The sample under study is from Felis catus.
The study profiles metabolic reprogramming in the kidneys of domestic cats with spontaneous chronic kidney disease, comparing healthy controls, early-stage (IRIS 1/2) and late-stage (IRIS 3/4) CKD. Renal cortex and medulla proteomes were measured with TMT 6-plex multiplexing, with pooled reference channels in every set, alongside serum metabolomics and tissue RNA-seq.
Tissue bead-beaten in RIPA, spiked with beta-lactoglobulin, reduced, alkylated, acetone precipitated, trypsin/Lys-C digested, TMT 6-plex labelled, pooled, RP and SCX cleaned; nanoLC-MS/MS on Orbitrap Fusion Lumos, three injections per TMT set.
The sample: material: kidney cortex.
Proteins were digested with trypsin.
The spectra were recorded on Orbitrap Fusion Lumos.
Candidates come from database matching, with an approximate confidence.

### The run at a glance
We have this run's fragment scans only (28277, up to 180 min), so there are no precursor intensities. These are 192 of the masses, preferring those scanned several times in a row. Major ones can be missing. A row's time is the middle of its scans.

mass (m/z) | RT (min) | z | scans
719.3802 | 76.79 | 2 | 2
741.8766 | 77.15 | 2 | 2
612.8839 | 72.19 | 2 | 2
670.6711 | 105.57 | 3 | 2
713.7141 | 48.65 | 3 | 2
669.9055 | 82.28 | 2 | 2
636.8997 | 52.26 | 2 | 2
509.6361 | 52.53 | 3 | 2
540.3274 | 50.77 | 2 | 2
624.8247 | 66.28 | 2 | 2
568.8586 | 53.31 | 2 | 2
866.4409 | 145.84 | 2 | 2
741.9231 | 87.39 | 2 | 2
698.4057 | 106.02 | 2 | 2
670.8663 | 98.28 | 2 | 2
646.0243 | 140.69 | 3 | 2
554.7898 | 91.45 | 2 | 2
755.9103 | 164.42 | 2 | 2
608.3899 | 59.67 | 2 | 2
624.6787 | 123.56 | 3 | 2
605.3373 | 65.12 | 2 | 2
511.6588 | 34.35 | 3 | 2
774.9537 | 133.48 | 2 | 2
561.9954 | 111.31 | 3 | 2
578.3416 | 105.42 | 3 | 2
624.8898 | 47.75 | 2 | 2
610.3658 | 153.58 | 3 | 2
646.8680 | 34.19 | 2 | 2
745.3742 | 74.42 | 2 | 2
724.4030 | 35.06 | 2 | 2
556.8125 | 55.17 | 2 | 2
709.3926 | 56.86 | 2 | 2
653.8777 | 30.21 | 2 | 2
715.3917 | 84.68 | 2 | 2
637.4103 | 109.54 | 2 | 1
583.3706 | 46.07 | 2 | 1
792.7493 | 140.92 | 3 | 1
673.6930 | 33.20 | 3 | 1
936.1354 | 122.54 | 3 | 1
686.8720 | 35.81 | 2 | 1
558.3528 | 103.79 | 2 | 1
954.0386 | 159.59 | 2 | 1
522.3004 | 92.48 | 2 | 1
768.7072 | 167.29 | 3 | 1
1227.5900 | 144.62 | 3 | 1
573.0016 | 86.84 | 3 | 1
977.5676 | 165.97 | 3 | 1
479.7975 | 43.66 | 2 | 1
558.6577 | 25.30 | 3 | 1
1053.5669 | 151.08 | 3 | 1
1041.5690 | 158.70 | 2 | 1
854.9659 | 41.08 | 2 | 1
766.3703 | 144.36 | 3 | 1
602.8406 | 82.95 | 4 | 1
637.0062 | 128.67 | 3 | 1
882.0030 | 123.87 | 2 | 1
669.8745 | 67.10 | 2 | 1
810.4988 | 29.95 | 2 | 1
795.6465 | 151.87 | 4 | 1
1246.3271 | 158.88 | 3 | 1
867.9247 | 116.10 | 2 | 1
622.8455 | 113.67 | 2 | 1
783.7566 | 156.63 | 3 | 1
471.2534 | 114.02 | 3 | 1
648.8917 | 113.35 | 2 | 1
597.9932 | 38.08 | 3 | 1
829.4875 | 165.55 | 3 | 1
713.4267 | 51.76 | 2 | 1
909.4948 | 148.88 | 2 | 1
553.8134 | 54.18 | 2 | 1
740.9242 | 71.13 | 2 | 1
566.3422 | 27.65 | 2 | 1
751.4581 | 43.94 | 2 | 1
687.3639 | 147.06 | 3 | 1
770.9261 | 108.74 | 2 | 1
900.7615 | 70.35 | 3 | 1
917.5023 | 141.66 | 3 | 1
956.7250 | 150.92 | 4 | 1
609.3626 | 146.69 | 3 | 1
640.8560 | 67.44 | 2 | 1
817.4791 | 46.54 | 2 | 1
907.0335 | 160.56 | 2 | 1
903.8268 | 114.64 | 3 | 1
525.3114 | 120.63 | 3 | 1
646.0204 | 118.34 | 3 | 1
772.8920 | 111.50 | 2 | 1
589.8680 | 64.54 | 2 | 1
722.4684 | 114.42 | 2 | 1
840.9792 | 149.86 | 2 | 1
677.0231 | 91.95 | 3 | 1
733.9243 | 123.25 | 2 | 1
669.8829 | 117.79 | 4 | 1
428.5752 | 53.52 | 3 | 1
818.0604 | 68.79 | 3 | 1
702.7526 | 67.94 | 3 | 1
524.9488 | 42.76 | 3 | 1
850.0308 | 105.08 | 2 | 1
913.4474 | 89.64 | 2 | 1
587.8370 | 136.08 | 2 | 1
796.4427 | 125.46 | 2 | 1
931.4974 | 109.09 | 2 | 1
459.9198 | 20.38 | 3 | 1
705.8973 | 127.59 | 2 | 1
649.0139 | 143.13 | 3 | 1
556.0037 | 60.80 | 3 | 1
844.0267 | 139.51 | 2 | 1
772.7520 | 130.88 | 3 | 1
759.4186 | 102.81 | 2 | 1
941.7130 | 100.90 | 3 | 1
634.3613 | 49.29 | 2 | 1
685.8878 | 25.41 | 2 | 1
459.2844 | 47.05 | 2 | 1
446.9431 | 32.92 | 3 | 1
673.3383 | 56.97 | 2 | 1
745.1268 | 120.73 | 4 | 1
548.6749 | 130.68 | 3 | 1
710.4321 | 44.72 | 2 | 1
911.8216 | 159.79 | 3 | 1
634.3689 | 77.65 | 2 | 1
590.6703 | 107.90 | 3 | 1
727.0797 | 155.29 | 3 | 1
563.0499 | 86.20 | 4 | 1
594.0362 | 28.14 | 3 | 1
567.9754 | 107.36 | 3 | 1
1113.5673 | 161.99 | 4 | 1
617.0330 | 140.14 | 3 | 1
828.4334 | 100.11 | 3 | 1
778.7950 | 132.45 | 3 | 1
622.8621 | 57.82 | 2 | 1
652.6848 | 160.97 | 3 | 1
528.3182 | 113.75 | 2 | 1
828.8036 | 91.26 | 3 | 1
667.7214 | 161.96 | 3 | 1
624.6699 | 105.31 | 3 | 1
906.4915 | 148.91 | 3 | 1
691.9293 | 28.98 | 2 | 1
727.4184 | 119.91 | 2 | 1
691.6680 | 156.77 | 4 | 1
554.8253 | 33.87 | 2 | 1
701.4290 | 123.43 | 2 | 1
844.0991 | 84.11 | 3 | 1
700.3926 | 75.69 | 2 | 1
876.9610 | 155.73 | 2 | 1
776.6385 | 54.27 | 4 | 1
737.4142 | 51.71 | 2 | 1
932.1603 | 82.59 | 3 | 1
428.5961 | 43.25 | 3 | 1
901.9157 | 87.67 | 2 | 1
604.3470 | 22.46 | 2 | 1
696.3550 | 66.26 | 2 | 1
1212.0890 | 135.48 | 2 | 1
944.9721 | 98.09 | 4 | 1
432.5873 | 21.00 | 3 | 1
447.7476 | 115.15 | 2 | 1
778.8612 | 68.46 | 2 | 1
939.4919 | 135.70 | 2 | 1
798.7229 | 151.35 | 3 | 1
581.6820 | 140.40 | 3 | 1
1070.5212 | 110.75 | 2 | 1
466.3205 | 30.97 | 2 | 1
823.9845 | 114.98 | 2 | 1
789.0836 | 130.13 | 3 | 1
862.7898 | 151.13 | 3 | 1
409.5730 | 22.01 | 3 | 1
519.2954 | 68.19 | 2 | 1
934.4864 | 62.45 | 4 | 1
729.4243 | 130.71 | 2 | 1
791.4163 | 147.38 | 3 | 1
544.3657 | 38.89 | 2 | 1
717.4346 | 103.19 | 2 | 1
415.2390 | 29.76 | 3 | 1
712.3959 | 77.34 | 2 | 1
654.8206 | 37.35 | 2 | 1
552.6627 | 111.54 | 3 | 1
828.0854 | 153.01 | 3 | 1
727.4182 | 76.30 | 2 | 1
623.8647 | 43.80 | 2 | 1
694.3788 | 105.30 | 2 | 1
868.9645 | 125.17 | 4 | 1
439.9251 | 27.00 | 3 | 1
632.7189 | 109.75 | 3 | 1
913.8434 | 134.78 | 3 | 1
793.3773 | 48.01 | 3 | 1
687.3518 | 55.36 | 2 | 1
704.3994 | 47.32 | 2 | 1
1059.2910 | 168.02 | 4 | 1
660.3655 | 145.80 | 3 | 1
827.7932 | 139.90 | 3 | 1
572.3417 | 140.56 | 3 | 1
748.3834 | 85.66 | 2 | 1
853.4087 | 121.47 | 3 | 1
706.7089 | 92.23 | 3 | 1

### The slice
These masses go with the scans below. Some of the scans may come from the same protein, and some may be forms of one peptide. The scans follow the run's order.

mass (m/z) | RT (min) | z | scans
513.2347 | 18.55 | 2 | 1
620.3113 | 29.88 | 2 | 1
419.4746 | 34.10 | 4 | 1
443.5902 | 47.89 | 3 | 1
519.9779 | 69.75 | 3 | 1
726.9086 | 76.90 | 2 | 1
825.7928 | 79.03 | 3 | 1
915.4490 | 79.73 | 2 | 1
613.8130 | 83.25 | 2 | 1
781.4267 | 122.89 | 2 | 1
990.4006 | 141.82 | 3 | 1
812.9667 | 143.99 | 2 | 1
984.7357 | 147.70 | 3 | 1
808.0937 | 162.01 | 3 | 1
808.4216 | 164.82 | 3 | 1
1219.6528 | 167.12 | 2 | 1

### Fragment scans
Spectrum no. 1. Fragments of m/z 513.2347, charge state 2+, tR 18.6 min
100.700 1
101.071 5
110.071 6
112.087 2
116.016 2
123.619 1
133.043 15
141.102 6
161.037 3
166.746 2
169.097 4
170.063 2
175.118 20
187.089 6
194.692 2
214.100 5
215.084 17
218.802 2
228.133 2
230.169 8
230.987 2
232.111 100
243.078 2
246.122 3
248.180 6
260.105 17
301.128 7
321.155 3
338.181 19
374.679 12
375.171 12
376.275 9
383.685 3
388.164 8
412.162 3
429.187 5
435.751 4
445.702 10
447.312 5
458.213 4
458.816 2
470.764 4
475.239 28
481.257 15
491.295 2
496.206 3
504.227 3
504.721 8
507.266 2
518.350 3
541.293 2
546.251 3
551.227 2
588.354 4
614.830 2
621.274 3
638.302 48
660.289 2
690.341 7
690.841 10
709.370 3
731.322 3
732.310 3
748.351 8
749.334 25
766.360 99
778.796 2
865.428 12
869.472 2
Rank 1: C[+57.0215]VQYHYR
Conf.: firm
Protein: EGF-like domain-containing protein (LRP2, A0ABI8A380)
Identified fragments: 232.111 = a2, 766.360 = y5, 638.302 = y4, 475.239 = y3, 749.334 = y5-NH3, 175.118 = y1, 338.181 = y2, 260.105 = b2, 133.043 = a1, 375.171 = y5-NH3^2, 865.428 = y6, 504.721 = p-NH3^2, 388.164 = b3, 301.128 = internal YH, 110.071 = imm(H), 429.187 = internal QYH, 101.071 = imm(Q), 458.213 = y3-NH3, 383.685 = y5^2, 504.227 = p-H2O^2, 621.274 = y4-NH3, 321.155 = y2-NH3, 551.227 = b4, 228.133 = internal VQ, 112.087 = imm(R-NH3)

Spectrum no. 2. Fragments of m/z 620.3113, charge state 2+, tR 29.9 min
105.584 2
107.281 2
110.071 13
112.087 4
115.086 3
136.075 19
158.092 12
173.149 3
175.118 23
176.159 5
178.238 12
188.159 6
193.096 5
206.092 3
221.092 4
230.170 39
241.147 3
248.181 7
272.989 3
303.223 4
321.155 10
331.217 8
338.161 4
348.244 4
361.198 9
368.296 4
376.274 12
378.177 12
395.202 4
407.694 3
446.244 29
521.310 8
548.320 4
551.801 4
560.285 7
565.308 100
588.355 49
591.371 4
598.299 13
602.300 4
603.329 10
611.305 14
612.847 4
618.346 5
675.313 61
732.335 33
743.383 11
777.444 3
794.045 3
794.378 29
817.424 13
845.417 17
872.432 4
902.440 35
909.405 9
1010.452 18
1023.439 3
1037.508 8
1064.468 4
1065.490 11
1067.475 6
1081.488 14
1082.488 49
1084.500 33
Rank 1: [+229.1629]-TDNDGLGYR
Conf.: firm
Protein: EGF-like domain-containing protein (LRP2, A0ABI8A380)
Identified fragments: 565.308 = y5, 675.313 = b4, 230.170 = tag ion, 902.440 = b7, 732.335 = b5, 446.244 = b2, 794.378 = y7, 175.118 = y1, 136.075 = imm(Y), 845.417 = b6, 611.305 = p-H2O^2, 817.424 = a6, 158.092 = y1-NH3, 378.177 = y3-NH3, 321.155 = y2-NH3, 909.405 = y8, 331.217 = b1, 560.285 = b3, 193.096 = internal GY-CO, 395.202 = y3, 221.092 = internal GY, 303.223 = a1, 112.087 = imm(R-NH3)

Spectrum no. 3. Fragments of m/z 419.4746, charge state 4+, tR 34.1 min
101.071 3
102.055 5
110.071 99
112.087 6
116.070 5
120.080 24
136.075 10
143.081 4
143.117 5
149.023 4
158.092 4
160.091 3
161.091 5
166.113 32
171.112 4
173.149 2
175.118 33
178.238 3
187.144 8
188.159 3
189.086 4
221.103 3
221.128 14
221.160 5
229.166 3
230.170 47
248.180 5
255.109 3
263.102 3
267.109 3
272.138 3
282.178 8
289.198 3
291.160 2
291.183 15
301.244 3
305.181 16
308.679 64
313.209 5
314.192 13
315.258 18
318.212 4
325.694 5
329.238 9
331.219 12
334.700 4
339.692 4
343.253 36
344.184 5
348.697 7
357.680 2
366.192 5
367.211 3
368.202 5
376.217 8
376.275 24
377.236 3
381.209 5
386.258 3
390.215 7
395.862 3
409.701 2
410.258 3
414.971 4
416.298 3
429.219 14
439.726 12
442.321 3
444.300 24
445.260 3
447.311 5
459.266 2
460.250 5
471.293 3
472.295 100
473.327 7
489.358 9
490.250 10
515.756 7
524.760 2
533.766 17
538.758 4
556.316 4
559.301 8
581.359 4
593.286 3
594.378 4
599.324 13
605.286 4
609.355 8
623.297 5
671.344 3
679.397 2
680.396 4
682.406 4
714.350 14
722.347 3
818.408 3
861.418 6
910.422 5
Rank 1: [+229.1629]-IEHSTFDGLDRR
Conf.: firm
Protein: EGF-like domain-containing protein (LRP2, A0ABI8A380)
Identified fragments: 472.295 = b2, 110.071 = imm(H), 308.679 = y5^2, 230.170 = tag ion, 343.253 = b1, 175.118 = y1, 166.113 = y2^2, 120.080 = imm(F), 444.300 = a2, 315.258 = a1, 533.766 = y9^2, 305.181 = b3^2, 429.219 = y3-NH3, 714.350 = y6-NH3, 599.324 = y5-NH3, 314.192 = y2-NH3, 331.219 = y2, 439.726 = y7^2, 490.250 = y8^2, 609.355 = b3, 390.215 = b5-H2O^2, 348.697 = b4^2, 112.087 = imm(R-NH3), 861.418 = y7-NH3, 143.117 = internal GL-CO, 161.091 = internal ST-CO, 366.192 = y6^2, 102.055 = imm(E), 313.209 = y2-H2O, 158.092 = y1-NH3, 171.112 = internal GL, 581.359 = a3, 189.086 = internal ST, 414.971 = p-H2O^4, 339.692 = b4-H2O^2, 263.102 = internal FD, 267.109 = internal EH, 593.286 = y10-H2O^2, 357.680 = y6-NH3^2, 524.760 = y9-H2O^2

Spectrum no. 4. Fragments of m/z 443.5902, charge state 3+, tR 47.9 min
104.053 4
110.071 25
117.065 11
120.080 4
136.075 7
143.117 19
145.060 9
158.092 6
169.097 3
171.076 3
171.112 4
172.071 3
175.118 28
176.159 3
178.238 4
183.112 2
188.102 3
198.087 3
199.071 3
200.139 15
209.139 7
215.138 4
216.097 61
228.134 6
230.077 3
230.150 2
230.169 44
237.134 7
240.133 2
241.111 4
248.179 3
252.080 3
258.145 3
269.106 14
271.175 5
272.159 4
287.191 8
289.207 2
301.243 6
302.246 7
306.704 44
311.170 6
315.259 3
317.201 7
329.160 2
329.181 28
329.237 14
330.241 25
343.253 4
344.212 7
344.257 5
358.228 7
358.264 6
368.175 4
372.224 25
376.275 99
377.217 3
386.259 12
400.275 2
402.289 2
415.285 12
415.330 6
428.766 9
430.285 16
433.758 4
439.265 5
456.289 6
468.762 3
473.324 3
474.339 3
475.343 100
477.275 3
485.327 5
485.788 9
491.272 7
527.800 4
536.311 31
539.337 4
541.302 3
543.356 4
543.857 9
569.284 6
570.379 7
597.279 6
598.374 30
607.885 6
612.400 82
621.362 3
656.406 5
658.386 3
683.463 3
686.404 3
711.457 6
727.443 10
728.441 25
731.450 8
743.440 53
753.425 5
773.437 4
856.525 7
Rank 1: SGITNIMHVK[+229.1629]
Conf.: firm
Protein: EGF-like domain-containing protein (LRP2, A0ABI8A380)
Identified fragments: 475.343 = y2, 376.275 = y1, 612.400 = y3, 216.097 = internal TN, 743.440 = y4, 306.704 = y3^2, 230.169 = tag ion, 536.311 = y7^2, 329.181 = internal ITN, 110.071 = imm(H), 372.224 = y4^2, 143.117 = internal GI-CO, 200.139 = internal NI-CO, 269.106 = internal MH, 117.065 = a2, 145.060 = b2, 428.766 = y5^2, 485.788 = y6^2, 237.134 = internal HV, 856.525 = y5, 209.139 = internal HV-CO, 358.264 = y1-H2O, 228.134 = internal NI, 311.170 = internal ITN-H2O, 215.138 = internal IT, 171.112 = internal GI, 241.111 = internal MH-CO, 368.175 = internal MHV, 104.053 = imm(M), 527.800 = y7-NH3^2, 272.159 = internal GIT, 621.362 = y9^2, 188.102 = internal TN-CO, 198.087 = internal TN-H2O, 477.275 = y6-NH3^2, 258.145 = b3, 240.133 = b3-H2O, 230.150 = a3

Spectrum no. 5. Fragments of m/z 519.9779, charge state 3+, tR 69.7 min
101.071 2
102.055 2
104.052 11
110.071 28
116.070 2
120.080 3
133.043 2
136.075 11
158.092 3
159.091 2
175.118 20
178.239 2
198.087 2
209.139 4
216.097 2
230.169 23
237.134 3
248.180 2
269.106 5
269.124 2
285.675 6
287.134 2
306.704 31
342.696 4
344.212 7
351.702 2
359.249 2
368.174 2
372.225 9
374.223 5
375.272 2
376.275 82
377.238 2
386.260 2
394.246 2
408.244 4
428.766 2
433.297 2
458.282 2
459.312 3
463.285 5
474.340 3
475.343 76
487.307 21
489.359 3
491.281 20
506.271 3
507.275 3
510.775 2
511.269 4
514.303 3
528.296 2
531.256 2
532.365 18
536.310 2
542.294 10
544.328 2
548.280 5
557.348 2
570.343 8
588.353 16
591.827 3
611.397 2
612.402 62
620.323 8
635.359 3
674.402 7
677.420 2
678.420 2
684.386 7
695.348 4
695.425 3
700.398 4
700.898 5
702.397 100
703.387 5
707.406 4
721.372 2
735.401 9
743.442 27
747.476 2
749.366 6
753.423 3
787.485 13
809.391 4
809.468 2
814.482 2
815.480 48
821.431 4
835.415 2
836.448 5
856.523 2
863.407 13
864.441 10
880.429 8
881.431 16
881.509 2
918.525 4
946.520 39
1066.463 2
Relative to scan 4, the neutral mass is about 229.16 Da heavier. Shared peaks include that scan's y2, y3, y3^2, y4, y4^2, y5, y5^2 and y7^2. Moved by the same mass: scan 4's b2 to 374.223, b3 to 487.307.
Rank 1: [+229.1629]-SGITNIMHVK[+229.1629]
Conf.: firm
Protein: EGF-like domain-containing protein (LRP2, A0ABI8A380)
Identified fragments: 702.397 = b5, 376.275 = y1, 475.343 = y2, 612.402 = y3, 815.480 = b6, 946.520 = b7, 306.704 = y3^2, 110.071 = imm(H), 743.442 = y4, 230.169 = tag ion, 487.307 = b3, 588.353 = b4, 787.485 = a6, 104.052 = imm(M), 542.294 = b8^2, 372.225 = y4^2, 570.343 = b4-H2O, 674.402 = a5, 684.386 = b5-H2O, 269.106 = internal MH, 374.223 = b2, 209.139 = internal HV-CO, 918.525 = a7, 237.134 = internal HV, 459.312 = a3, 514.303 = p-NH3^3, 591.827 = b9^2, 536.310 = y7^2, 216.097 = internal TN, 856.523 = y5, 198.087 = internal TN-H2O, 428.766 = y5^2, 368.174 = internal MHV, 359.249 = y1-NH3

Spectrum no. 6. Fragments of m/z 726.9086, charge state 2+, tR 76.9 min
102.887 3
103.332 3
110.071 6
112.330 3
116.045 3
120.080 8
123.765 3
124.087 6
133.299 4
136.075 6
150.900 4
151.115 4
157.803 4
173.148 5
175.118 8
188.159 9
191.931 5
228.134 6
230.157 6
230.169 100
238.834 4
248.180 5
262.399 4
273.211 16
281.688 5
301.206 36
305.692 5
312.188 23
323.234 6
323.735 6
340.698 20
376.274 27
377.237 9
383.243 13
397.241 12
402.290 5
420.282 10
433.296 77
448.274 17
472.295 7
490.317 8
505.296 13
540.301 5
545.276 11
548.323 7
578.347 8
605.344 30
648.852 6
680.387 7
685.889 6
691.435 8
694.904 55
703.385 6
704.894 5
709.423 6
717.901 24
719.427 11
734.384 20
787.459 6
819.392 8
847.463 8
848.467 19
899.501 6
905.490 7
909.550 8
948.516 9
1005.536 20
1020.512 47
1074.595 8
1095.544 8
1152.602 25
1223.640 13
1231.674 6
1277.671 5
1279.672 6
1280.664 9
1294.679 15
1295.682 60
Rank 1: [+229.1629]-AFGTLEGDGK[+229.1629]
Conf.: firm
Protein: EGF-like domain-containing protein (LRP2, A0ABI8A380)
Identified fragments: 230.169 = tag ion, 433.296 = y2, 1020.512 = b8, 301.206 = b1, 605.344 = y4, 376.274 = y1, 1152.602 = y9, 717.901 = p-H2O^2, 734.384 = y5, 1005.536 = y8, 848.467 = b6, 448.274 = b2, 273.211 = a1, 505.296 = b3, 719.427 = b5, 420.282 = a2, 948.516 = y7, 691.435 = a5, 120.080 = imm(F), 847.463 = y6, 548.323 = y3, 905.490 = b7

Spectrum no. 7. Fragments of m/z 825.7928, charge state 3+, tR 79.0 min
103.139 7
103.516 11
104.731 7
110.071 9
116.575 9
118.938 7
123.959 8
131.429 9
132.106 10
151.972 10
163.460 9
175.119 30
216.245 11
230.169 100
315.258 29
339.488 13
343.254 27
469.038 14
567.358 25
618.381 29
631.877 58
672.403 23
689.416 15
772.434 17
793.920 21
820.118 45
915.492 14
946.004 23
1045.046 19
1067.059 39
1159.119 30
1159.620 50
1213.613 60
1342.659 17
Rank 1: [+229.1629]-IFQASK[+229.1629]EPNSNESPTVIR
Conf.: firm
Protein: EGF-like domain-containing protein (LRP2, A0ABI8A380)
Identified fragments: 230.169 = tag ion, 1213.613 = y11, 631.877 = b7^2, 820.118 = p-NH3^3, 1067.059 = y17^2, 175.119 = y1, 618.381 = b3, 315.258 = a1, 343.254 = b1, 567.358 = b6^2, 672.403 = y6, 946.004 = b13^2, 1045.046 = b15^2, 772.434 = b10-NH3^2, 1342.659 = y12, 689.416 = b4, 915.492 = y8

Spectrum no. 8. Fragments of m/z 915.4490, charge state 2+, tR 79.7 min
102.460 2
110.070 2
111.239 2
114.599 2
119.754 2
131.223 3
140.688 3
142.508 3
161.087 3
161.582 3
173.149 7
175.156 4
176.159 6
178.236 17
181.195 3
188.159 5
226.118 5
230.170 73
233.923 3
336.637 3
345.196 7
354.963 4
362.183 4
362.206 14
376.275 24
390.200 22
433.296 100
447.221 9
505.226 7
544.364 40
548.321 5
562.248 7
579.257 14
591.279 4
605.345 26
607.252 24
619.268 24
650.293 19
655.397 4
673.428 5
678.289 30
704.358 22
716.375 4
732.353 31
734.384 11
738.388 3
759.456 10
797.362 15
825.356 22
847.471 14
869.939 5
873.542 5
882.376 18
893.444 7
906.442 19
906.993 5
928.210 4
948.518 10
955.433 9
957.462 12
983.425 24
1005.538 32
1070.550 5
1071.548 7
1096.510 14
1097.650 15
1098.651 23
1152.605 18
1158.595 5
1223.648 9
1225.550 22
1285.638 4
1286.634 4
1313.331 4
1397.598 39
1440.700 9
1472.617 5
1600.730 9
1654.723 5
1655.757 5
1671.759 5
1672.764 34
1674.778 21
Against scan 6, this peptide measures about 377.08 Da heavier. Shared peaks include scan 6's y2, y3, y4, y5, y6, y7, y8 and y9. Moved by the same mass: scan 6's b1 to 678.289 (b4 here), b2 to 825.356 (b5 here), b3 to 882.376 (b6 here), b5 to 1096.510 (b8 here), b6 to 1225.550 (b9 here).
Rank 1: [+229.1629]-C[+57.0215]GC[+57.0215]AFGTLEGDGK[+229.1629]
Conf.: firm
Protein: EGF-like domain-containing protein (LRP2, A0ABI8A380)
Identified fragments: 433.296 = y2, 230.170 = tag ion, 1397.598 = b11, 1005.538 = y8, 678.289 = b4, 605.345 = y4, 376.275 = y1, 983.425 = b7, 607.252 = b3, 825.356 = b5, 390.200 = b1, 1225.550 = b9, 650.293 = a4, 906.442 = p-H2O^2, 882.376 = b6, 1152.605 = y9, 797.362 = a5, 847.471 = y6, 579.257 = a3, 1096.510 = b8, 362.206 = a1, 734.384 = y5, 948.518 = y7, 1440.700 = y12, 1223.648 = y10, 955.433 = a7, 447.221 = b2, 548.321 = y3, 716.375 = y5-H2O

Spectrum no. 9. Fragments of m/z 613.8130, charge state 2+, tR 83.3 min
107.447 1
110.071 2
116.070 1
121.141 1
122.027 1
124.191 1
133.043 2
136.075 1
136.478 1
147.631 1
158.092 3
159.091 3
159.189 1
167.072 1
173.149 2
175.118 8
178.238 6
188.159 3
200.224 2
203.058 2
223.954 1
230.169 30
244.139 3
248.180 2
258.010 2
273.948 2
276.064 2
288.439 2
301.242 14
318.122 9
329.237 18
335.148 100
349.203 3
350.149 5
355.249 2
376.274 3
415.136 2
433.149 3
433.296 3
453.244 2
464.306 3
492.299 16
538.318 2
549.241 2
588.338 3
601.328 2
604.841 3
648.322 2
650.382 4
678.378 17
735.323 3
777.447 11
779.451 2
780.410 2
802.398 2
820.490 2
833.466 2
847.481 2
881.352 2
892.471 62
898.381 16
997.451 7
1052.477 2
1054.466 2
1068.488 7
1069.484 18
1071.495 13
Rank 1: [+229.1629]-VYWVDC[+57.0215]R
Conf.: firm
Protein: EGF-like domain-containing protein (LRP2, A0ABI8A380)
Identified fragments: 335.148 = y2, 892.471 = b5, 230.169 = tag ion, 329.237 = b1, 678.378 = b3, 898.381 = y6, 492.299 = b2, 301.242 = a1, 777.447 = b4, 318.122 = y2-NH3, 175.118 = y1, 350.149 = internal YW, 650.382 = a3, 464.306 = a2, 433.149 = y3-NH3, 159.091 = imm(W), 735.323 = y5, 158.092 = y1-NH3, 276.064 = internal DC[+57.0215], 549.241 = y4, 133.043 = imm(C(cam)), 881.352 = y6-NH3, 136.075 = imm(Y)

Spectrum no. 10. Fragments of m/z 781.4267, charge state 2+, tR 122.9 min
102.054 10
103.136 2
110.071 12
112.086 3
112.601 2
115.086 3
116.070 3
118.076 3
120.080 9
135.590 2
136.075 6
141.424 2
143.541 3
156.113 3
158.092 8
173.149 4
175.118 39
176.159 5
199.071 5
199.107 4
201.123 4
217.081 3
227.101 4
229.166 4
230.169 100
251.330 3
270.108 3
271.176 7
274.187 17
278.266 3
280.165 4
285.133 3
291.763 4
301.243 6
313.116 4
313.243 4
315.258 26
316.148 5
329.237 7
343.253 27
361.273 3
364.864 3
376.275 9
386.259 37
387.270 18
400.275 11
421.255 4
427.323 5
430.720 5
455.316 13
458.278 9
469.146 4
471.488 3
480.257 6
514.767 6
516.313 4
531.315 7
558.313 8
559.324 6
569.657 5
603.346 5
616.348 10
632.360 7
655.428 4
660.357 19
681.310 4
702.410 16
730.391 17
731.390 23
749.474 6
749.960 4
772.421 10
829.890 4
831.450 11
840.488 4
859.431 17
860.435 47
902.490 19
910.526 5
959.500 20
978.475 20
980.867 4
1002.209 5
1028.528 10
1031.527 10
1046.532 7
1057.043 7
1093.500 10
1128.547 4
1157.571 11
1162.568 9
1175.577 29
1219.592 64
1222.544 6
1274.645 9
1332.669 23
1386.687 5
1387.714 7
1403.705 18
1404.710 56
Rank 1: [+229.1629]-IGMEAEVSEVIR
Conf.: firm
Protein: EGF-like domain-containing protein (LRP2, A0ABI8A380)
Identified fragments: 230.169 = tag ion, 1219.592 = y11, 860.435 = b6, 175.118 = y1, 1175.577 = b9, 343.253 = b1, 315.258 = a1, 731.390 = b5, 959.500 = b7, 660.357 = b4, 902.490 = y8, 387.270 = y3, 702.410 = y6, 400.275 = b2, 831.450 = y7, 1157.571 = b9-H2O, 102.054 = imm(E), 772.421 = p-H2O^2, 1031.527 = y9, 1028.528 = b8-H2O, 1274.645 = b10, 1162.568 = y10, 158.092 = y1-NH3, 1387.714 = b11, 271.176 = y2-NH3, 632.360 = a4, 1046.532 = b8, 531.315 = b3, 603.346 = y5, 316.148 = internal EVS, 199.071 = internal SE-H2O, 516.313 = y4, 217.081 = internal SE, 112.086 = imm(R-NH3)

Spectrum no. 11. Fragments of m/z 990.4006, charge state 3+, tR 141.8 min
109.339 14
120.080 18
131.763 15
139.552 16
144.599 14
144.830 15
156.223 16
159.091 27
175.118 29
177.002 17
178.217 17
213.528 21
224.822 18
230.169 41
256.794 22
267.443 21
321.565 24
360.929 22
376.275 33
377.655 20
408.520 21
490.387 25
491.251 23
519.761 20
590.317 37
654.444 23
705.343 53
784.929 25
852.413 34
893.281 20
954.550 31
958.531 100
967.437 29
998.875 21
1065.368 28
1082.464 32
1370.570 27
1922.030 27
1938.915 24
Rank 1: [+229.1629]-TC[+57.0215]VDFDDC[+57.0215]QIWGIC[+57.0215]DQM[+15.9949]C[+57.0215]EDR at M+1
Conf.: good
Protein: EGF-like domain-containing protein (LRP2, A0ABI8A380)
Identified fragments: 705.343 = b4, 230.169 = tag ion, 590.317 = b3, 852.413 = b5, 1082.464 = b7, 967.437 = b6, 175.118 = y1, 1065.368 = y8-CH4SO, 1370.570 = b9, 159.091 = imm(W), 491.251 = b2, 120.080 = imm(F)

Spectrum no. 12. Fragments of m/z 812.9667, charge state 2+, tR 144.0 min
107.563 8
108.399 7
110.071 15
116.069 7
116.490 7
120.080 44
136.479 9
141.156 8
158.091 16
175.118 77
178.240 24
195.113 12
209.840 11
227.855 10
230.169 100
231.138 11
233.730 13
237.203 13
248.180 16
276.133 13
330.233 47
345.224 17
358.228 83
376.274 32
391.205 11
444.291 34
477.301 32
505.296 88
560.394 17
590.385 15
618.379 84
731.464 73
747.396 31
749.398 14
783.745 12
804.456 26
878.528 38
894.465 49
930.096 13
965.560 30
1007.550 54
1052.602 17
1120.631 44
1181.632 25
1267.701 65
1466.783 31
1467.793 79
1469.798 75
Rank 1: [+229.1629]-QFLIFSSEVAVR
Conf.: firm
Protein: EGF-like domain-containing protein (LRP2, A0ABI8A380)
Identified fragments: 230.169 = tag ion, 505.296 = b2, 618.379 = b3, 358.228 = b1, 175.118 = y1, 731.464 = b4, 1267.701 = y11, 1007.550 = y9, 894.465 = y8, 330.233 = a1, 1120.631 = y10, 120.080 = imm(F), 878.528 = b5, 444.291 = y4, 477.301 = a2, 747.396 = y7, 965.560 = b6, 804.456 = p-NH3^2, 1181.632 = b8, 1052.602 = b7, 345.224 = y3, 158.091 = y1-NH3, 590.385 = a3

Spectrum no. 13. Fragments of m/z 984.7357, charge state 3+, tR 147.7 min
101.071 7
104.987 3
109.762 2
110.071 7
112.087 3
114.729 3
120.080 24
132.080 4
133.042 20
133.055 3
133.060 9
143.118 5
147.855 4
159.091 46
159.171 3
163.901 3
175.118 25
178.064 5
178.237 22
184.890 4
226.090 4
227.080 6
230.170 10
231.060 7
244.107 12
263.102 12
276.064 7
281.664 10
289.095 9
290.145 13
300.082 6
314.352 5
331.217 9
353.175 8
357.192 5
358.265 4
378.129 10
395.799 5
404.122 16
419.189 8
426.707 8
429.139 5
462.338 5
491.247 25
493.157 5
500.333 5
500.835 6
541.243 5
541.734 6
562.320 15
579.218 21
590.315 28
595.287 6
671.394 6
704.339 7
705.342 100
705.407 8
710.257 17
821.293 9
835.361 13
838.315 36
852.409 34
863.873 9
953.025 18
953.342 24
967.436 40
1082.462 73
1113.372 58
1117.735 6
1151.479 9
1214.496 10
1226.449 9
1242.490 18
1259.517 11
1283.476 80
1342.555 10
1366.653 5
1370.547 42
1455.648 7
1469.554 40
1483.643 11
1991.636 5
Rank 1: [+229.1629]-TC[+57.0215]VDFDDC[+57.0215]QIWGIC[+57.0215]DQMC[+57.0215]EDR
Conf.: firm
Protein: EGF-like domain-containing protein (LRP2, A0ABI8A380)
Identified fragments: 705.342 = b4, 1283.476 = y10, 1082.462 = b7, 1113.372 = y8, 159.091 = imm(W), 1370.547 = b9, 967.436 = b6, 1469.554 = y11, 838.315 = y6, 852.409 = b5, 590.315 = b3, 491.247 = b2, 175.118 = y1, 953.342 = y7, 120.080 = imm(F), 579.218 = y4, 133.042 = imm(C(cam)), 1242.490 = b8, 710.257 = y5, 404.122 = internal DC[+57.0215]Q, 562.320 = a3, 290.145 = y2, 263.102 = internal DF, 244.107 = internal WG, 1483.643 = b10, 230.170 = tag ion, 1342.555 = a9, 378.129 = internal DFD, 1214.496 = a8, 821.293 = y6-NH3, 331.217 = b1, 289.095 = internal C[+57.0215]Q, 1226.449 = y9, 419.189 = y3, 1455.648 = a10, 101.071 = imm(Q), 276.064 = internal DC[+57.0215], 231.060 = internal DD, 493.157 = internal DFDD, 357.192 = internal IWG, 112.087 = imm(R-NH3)

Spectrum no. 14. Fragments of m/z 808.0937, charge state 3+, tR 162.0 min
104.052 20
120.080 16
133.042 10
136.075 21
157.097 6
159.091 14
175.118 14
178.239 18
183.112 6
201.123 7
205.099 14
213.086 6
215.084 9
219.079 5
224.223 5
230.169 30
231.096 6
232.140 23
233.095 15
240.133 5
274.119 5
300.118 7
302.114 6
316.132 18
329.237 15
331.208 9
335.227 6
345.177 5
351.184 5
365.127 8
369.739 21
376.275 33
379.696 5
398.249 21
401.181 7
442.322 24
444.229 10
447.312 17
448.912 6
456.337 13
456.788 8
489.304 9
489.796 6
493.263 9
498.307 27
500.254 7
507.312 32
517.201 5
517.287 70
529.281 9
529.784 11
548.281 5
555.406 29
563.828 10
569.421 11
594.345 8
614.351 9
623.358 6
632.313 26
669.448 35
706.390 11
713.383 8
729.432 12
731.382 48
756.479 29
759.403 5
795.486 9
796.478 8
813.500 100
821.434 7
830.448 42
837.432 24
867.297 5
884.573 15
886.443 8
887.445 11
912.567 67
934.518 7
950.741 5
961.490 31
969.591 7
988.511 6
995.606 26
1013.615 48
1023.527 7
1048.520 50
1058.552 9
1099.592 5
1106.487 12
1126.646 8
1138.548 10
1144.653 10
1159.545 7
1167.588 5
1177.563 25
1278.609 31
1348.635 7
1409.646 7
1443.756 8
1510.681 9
Rank 1: [+229.1629]-VLLNSGVTMTESMVVDWVGR
Conf.: firm
Protein: EGF-like domain-containing protein (LRP2, A0ABI8A380)
Identified fragments: 813.500 = b6, 517.287 = y4, 912.567 = b7, 1048.520 = y9, 731.382 = y6, 1013.615 = b8, 830.448 = y7, 669.448 = b4, 1278.609 = y11, 961.490 = y8, 230.169 = tag ion, 555.406 = b3, 756.479 = b5, 632.313 = y5, 995.606 = b8-H2O, 1177.563 = y10, 442.322 = b2, 232.140 = y2, 104.052 = imm(M), 884.573 = a7, 329.237 = b1, 233.095 = internal TM, 159.091 = imm(W), 175.118 = y1, 205.099 = internal TM-CO, 1144.653 = b9, 215.084 = internal TM-H2O, 795.486 = b6-H2O, 331.208 = y3, 1443.756 = b12-H2O, 1126.646 = b9-H2O, 796.478 = b6-NH3, 401.181 = internal VDW, 1159.545 = y10-H2O, 1409.646 = y12, 201.123 = internal VT, 213.086 = internal TE-H2O, 157.097 = internal GV, 302.114 = internal DW, 231.096 = internal TE, 183.112 = internal VT-H2O, 219.079 = internal SM, 345.177 = internal SGVT, 274.119 = internal DW-CO

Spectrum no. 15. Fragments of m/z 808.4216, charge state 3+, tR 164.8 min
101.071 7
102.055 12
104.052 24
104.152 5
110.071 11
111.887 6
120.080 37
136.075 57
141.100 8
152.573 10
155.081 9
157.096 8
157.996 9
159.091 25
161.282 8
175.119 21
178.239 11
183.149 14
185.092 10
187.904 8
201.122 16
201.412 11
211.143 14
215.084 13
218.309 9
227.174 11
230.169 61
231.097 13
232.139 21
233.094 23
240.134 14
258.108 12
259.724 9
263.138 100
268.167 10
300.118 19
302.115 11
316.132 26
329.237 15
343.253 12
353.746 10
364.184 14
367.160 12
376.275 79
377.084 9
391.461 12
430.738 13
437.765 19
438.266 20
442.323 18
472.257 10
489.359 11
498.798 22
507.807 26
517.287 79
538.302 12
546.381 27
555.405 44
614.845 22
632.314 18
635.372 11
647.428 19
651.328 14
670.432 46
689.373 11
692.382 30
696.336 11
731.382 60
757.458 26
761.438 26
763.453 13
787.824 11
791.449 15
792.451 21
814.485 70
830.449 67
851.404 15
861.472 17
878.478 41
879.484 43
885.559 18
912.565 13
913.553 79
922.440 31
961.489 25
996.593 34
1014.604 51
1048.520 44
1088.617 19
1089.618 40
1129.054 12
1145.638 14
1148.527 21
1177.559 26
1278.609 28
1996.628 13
Relative to scan 14, this peptide measures about 0.98 Da heavier. Recurring here: scan 14's y4, y5, y6, y7, y8, y9, y10 and y11. Moved by the same mass: that scan's b4 to 670.432, b5 to 757.458, b6 to 814.485, b7 to 913.553, b8 to 1014.604.
Rank 1: [+229.1629]-VLLN[+0.9840]SGVTMTESMVVDWVGR
Conf.: firm
Protein: EGF-like domain-containing protein (LRP2, A0ABI8A380)
Identified fragments: 913.553 = b7, 517.287 = y4, 814.485 = b6, 830.449 = y7, 230.169 = tag ion, 731.382 = y6, 1014.604 = b8, 670.432 = b4, 1048.520 = y9, 555.405 = b3, 996.593 = b8-H2O, 1278.609 = y11, 1177.559 = y10, 757.458 = b5, 159.091 = imm(W), 961.489 = y8, 104.052 = imm(M), 175.119 = y1, 232.139 = y2, 632.314 = y5, 442.323 = b2, 885.559 = a7, 329.237 = b1, 1145.638 = b9, 102.055 = imm(E)

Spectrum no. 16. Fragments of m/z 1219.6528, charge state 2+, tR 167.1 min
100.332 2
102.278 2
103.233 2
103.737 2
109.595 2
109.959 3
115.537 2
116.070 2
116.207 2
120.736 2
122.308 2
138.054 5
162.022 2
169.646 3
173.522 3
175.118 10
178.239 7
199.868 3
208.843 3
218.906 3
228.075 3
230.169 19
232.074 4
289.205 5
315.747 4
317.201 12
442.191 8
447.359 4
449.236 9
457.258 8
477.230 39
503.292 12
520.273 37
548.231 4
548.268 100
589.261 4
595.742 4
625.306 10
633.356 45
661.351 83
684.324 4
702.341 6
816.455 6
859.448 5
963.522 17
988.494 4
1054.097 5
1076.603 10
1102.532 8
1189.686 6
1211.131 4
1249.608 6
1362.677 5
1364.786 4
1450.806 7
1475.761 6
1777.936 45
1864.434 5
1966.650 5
Rank 1: [+229.1629]-SC[+57.0215]AIPTENFLIFALENTLR
Conf.: firm
Protein: EGF-like domain-containing protein (LRP2, A0ABI8A380)
Identified fragments: 548.268 = b3, 661.351 = b4, 633.356 = a4, 1777.936 = y15, 477.230 = b2, 520.273 = a3, 230.169 = tag ion, 963.522 = y8, 317.201 = b1, 503.292 = y4, 175.118 = y1, 1076.603 = y9, 449.236 = a2, 1102.532 = b8, 442.191 = internal PTEN, 1450.806 = y12, 816.455 = y7, 1249.608 = b9, 1189.686 = y10, 1475.761 = b11, 702.341 = internal PTENFL, 289.205 = a1, 1362.677 = b10, 859.448 = b6, 1211.131 = p-NH3^2, 988.494 = b7, 232.074 = internal C[+57.0215]A, 589.261 = internal PTENF

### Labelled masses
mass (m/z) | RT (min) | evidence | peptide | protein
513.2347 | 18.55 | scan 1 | C[+57.0215]VQYHYR | LRP2
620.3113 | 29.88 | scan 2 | [+229.1629]-TDNDGLGYR | LRP2
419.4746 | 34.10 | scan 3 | [+229.1629]-IEHSTFDGLDRR | LRP2
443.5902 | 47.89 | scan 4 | SGITNIMHVK[+229.1629] | LRP2
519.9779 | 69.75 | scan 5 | [+229.1629]-SGITNIMHVK[+229.1629] | LRP2
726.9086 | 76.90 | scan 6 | [+229.1629]-AFGTLEGDGK[+229.1629] | LRP2
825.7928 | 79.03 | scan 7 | [+229.1629]-IFQASK[+229.1629]EPNSNESPTVIR | LRP2
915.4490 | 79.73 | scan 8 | [+229.1629]-C[+57.0215]GC[+57.0215]AFGTLEGDGK[+229.1629] | LRP2
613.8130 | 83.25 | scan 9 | [+229.1629]-VYWVDC[+57.0215]R | LRP2
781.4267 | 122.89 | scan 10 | [+229.1629]-IGMEAEVSEVIR | LRP2
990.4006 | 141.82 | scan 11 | [+229.1629]-TC[+57.0215]VDFDDC[+57.0215]QIWGIC[+57.0215]DQM[+15.9949]C[+57.0215]EDR at M+1 | LRP2
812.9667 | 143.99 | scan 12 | [+229.1629]-QFLIFSSEVAVR | LRP2
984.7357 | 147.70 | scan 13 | [+229.1629]-TC[+57.0215]VDFDDC[+57.0215]QIWGIC[+57.0215]DQMC[+57.0215]EDR | LRP2
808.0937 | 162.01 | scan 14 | [+229.1629]-VLLNSGVTMTESMVVDWVGR | LRP2
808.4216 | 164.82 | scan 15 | [+229.1629]-VLLN[+0.9840]SGVTMTESMVVDWVGR | LRP2
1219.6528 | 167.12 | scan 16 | [+229.1629]-SC[+57.0215]AIPTENFLIFALENTLR | LRP2

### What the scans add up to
- Scans 1, 2, 3, 4, 5, 6, 7, 8, 9, 10, 11, 12, 13, 14, 15 and 16: 13 peptides of EGF-like domain-containing protein (LRP2, A0ABI8A380). These scans cover residues 345-365, 569-575, 678-686, 707-718, 892-903, 950-959, 1505-1524, 2262-2273, 2301-2318, 2369-2400 and 2753-2759 of its 4651 residues.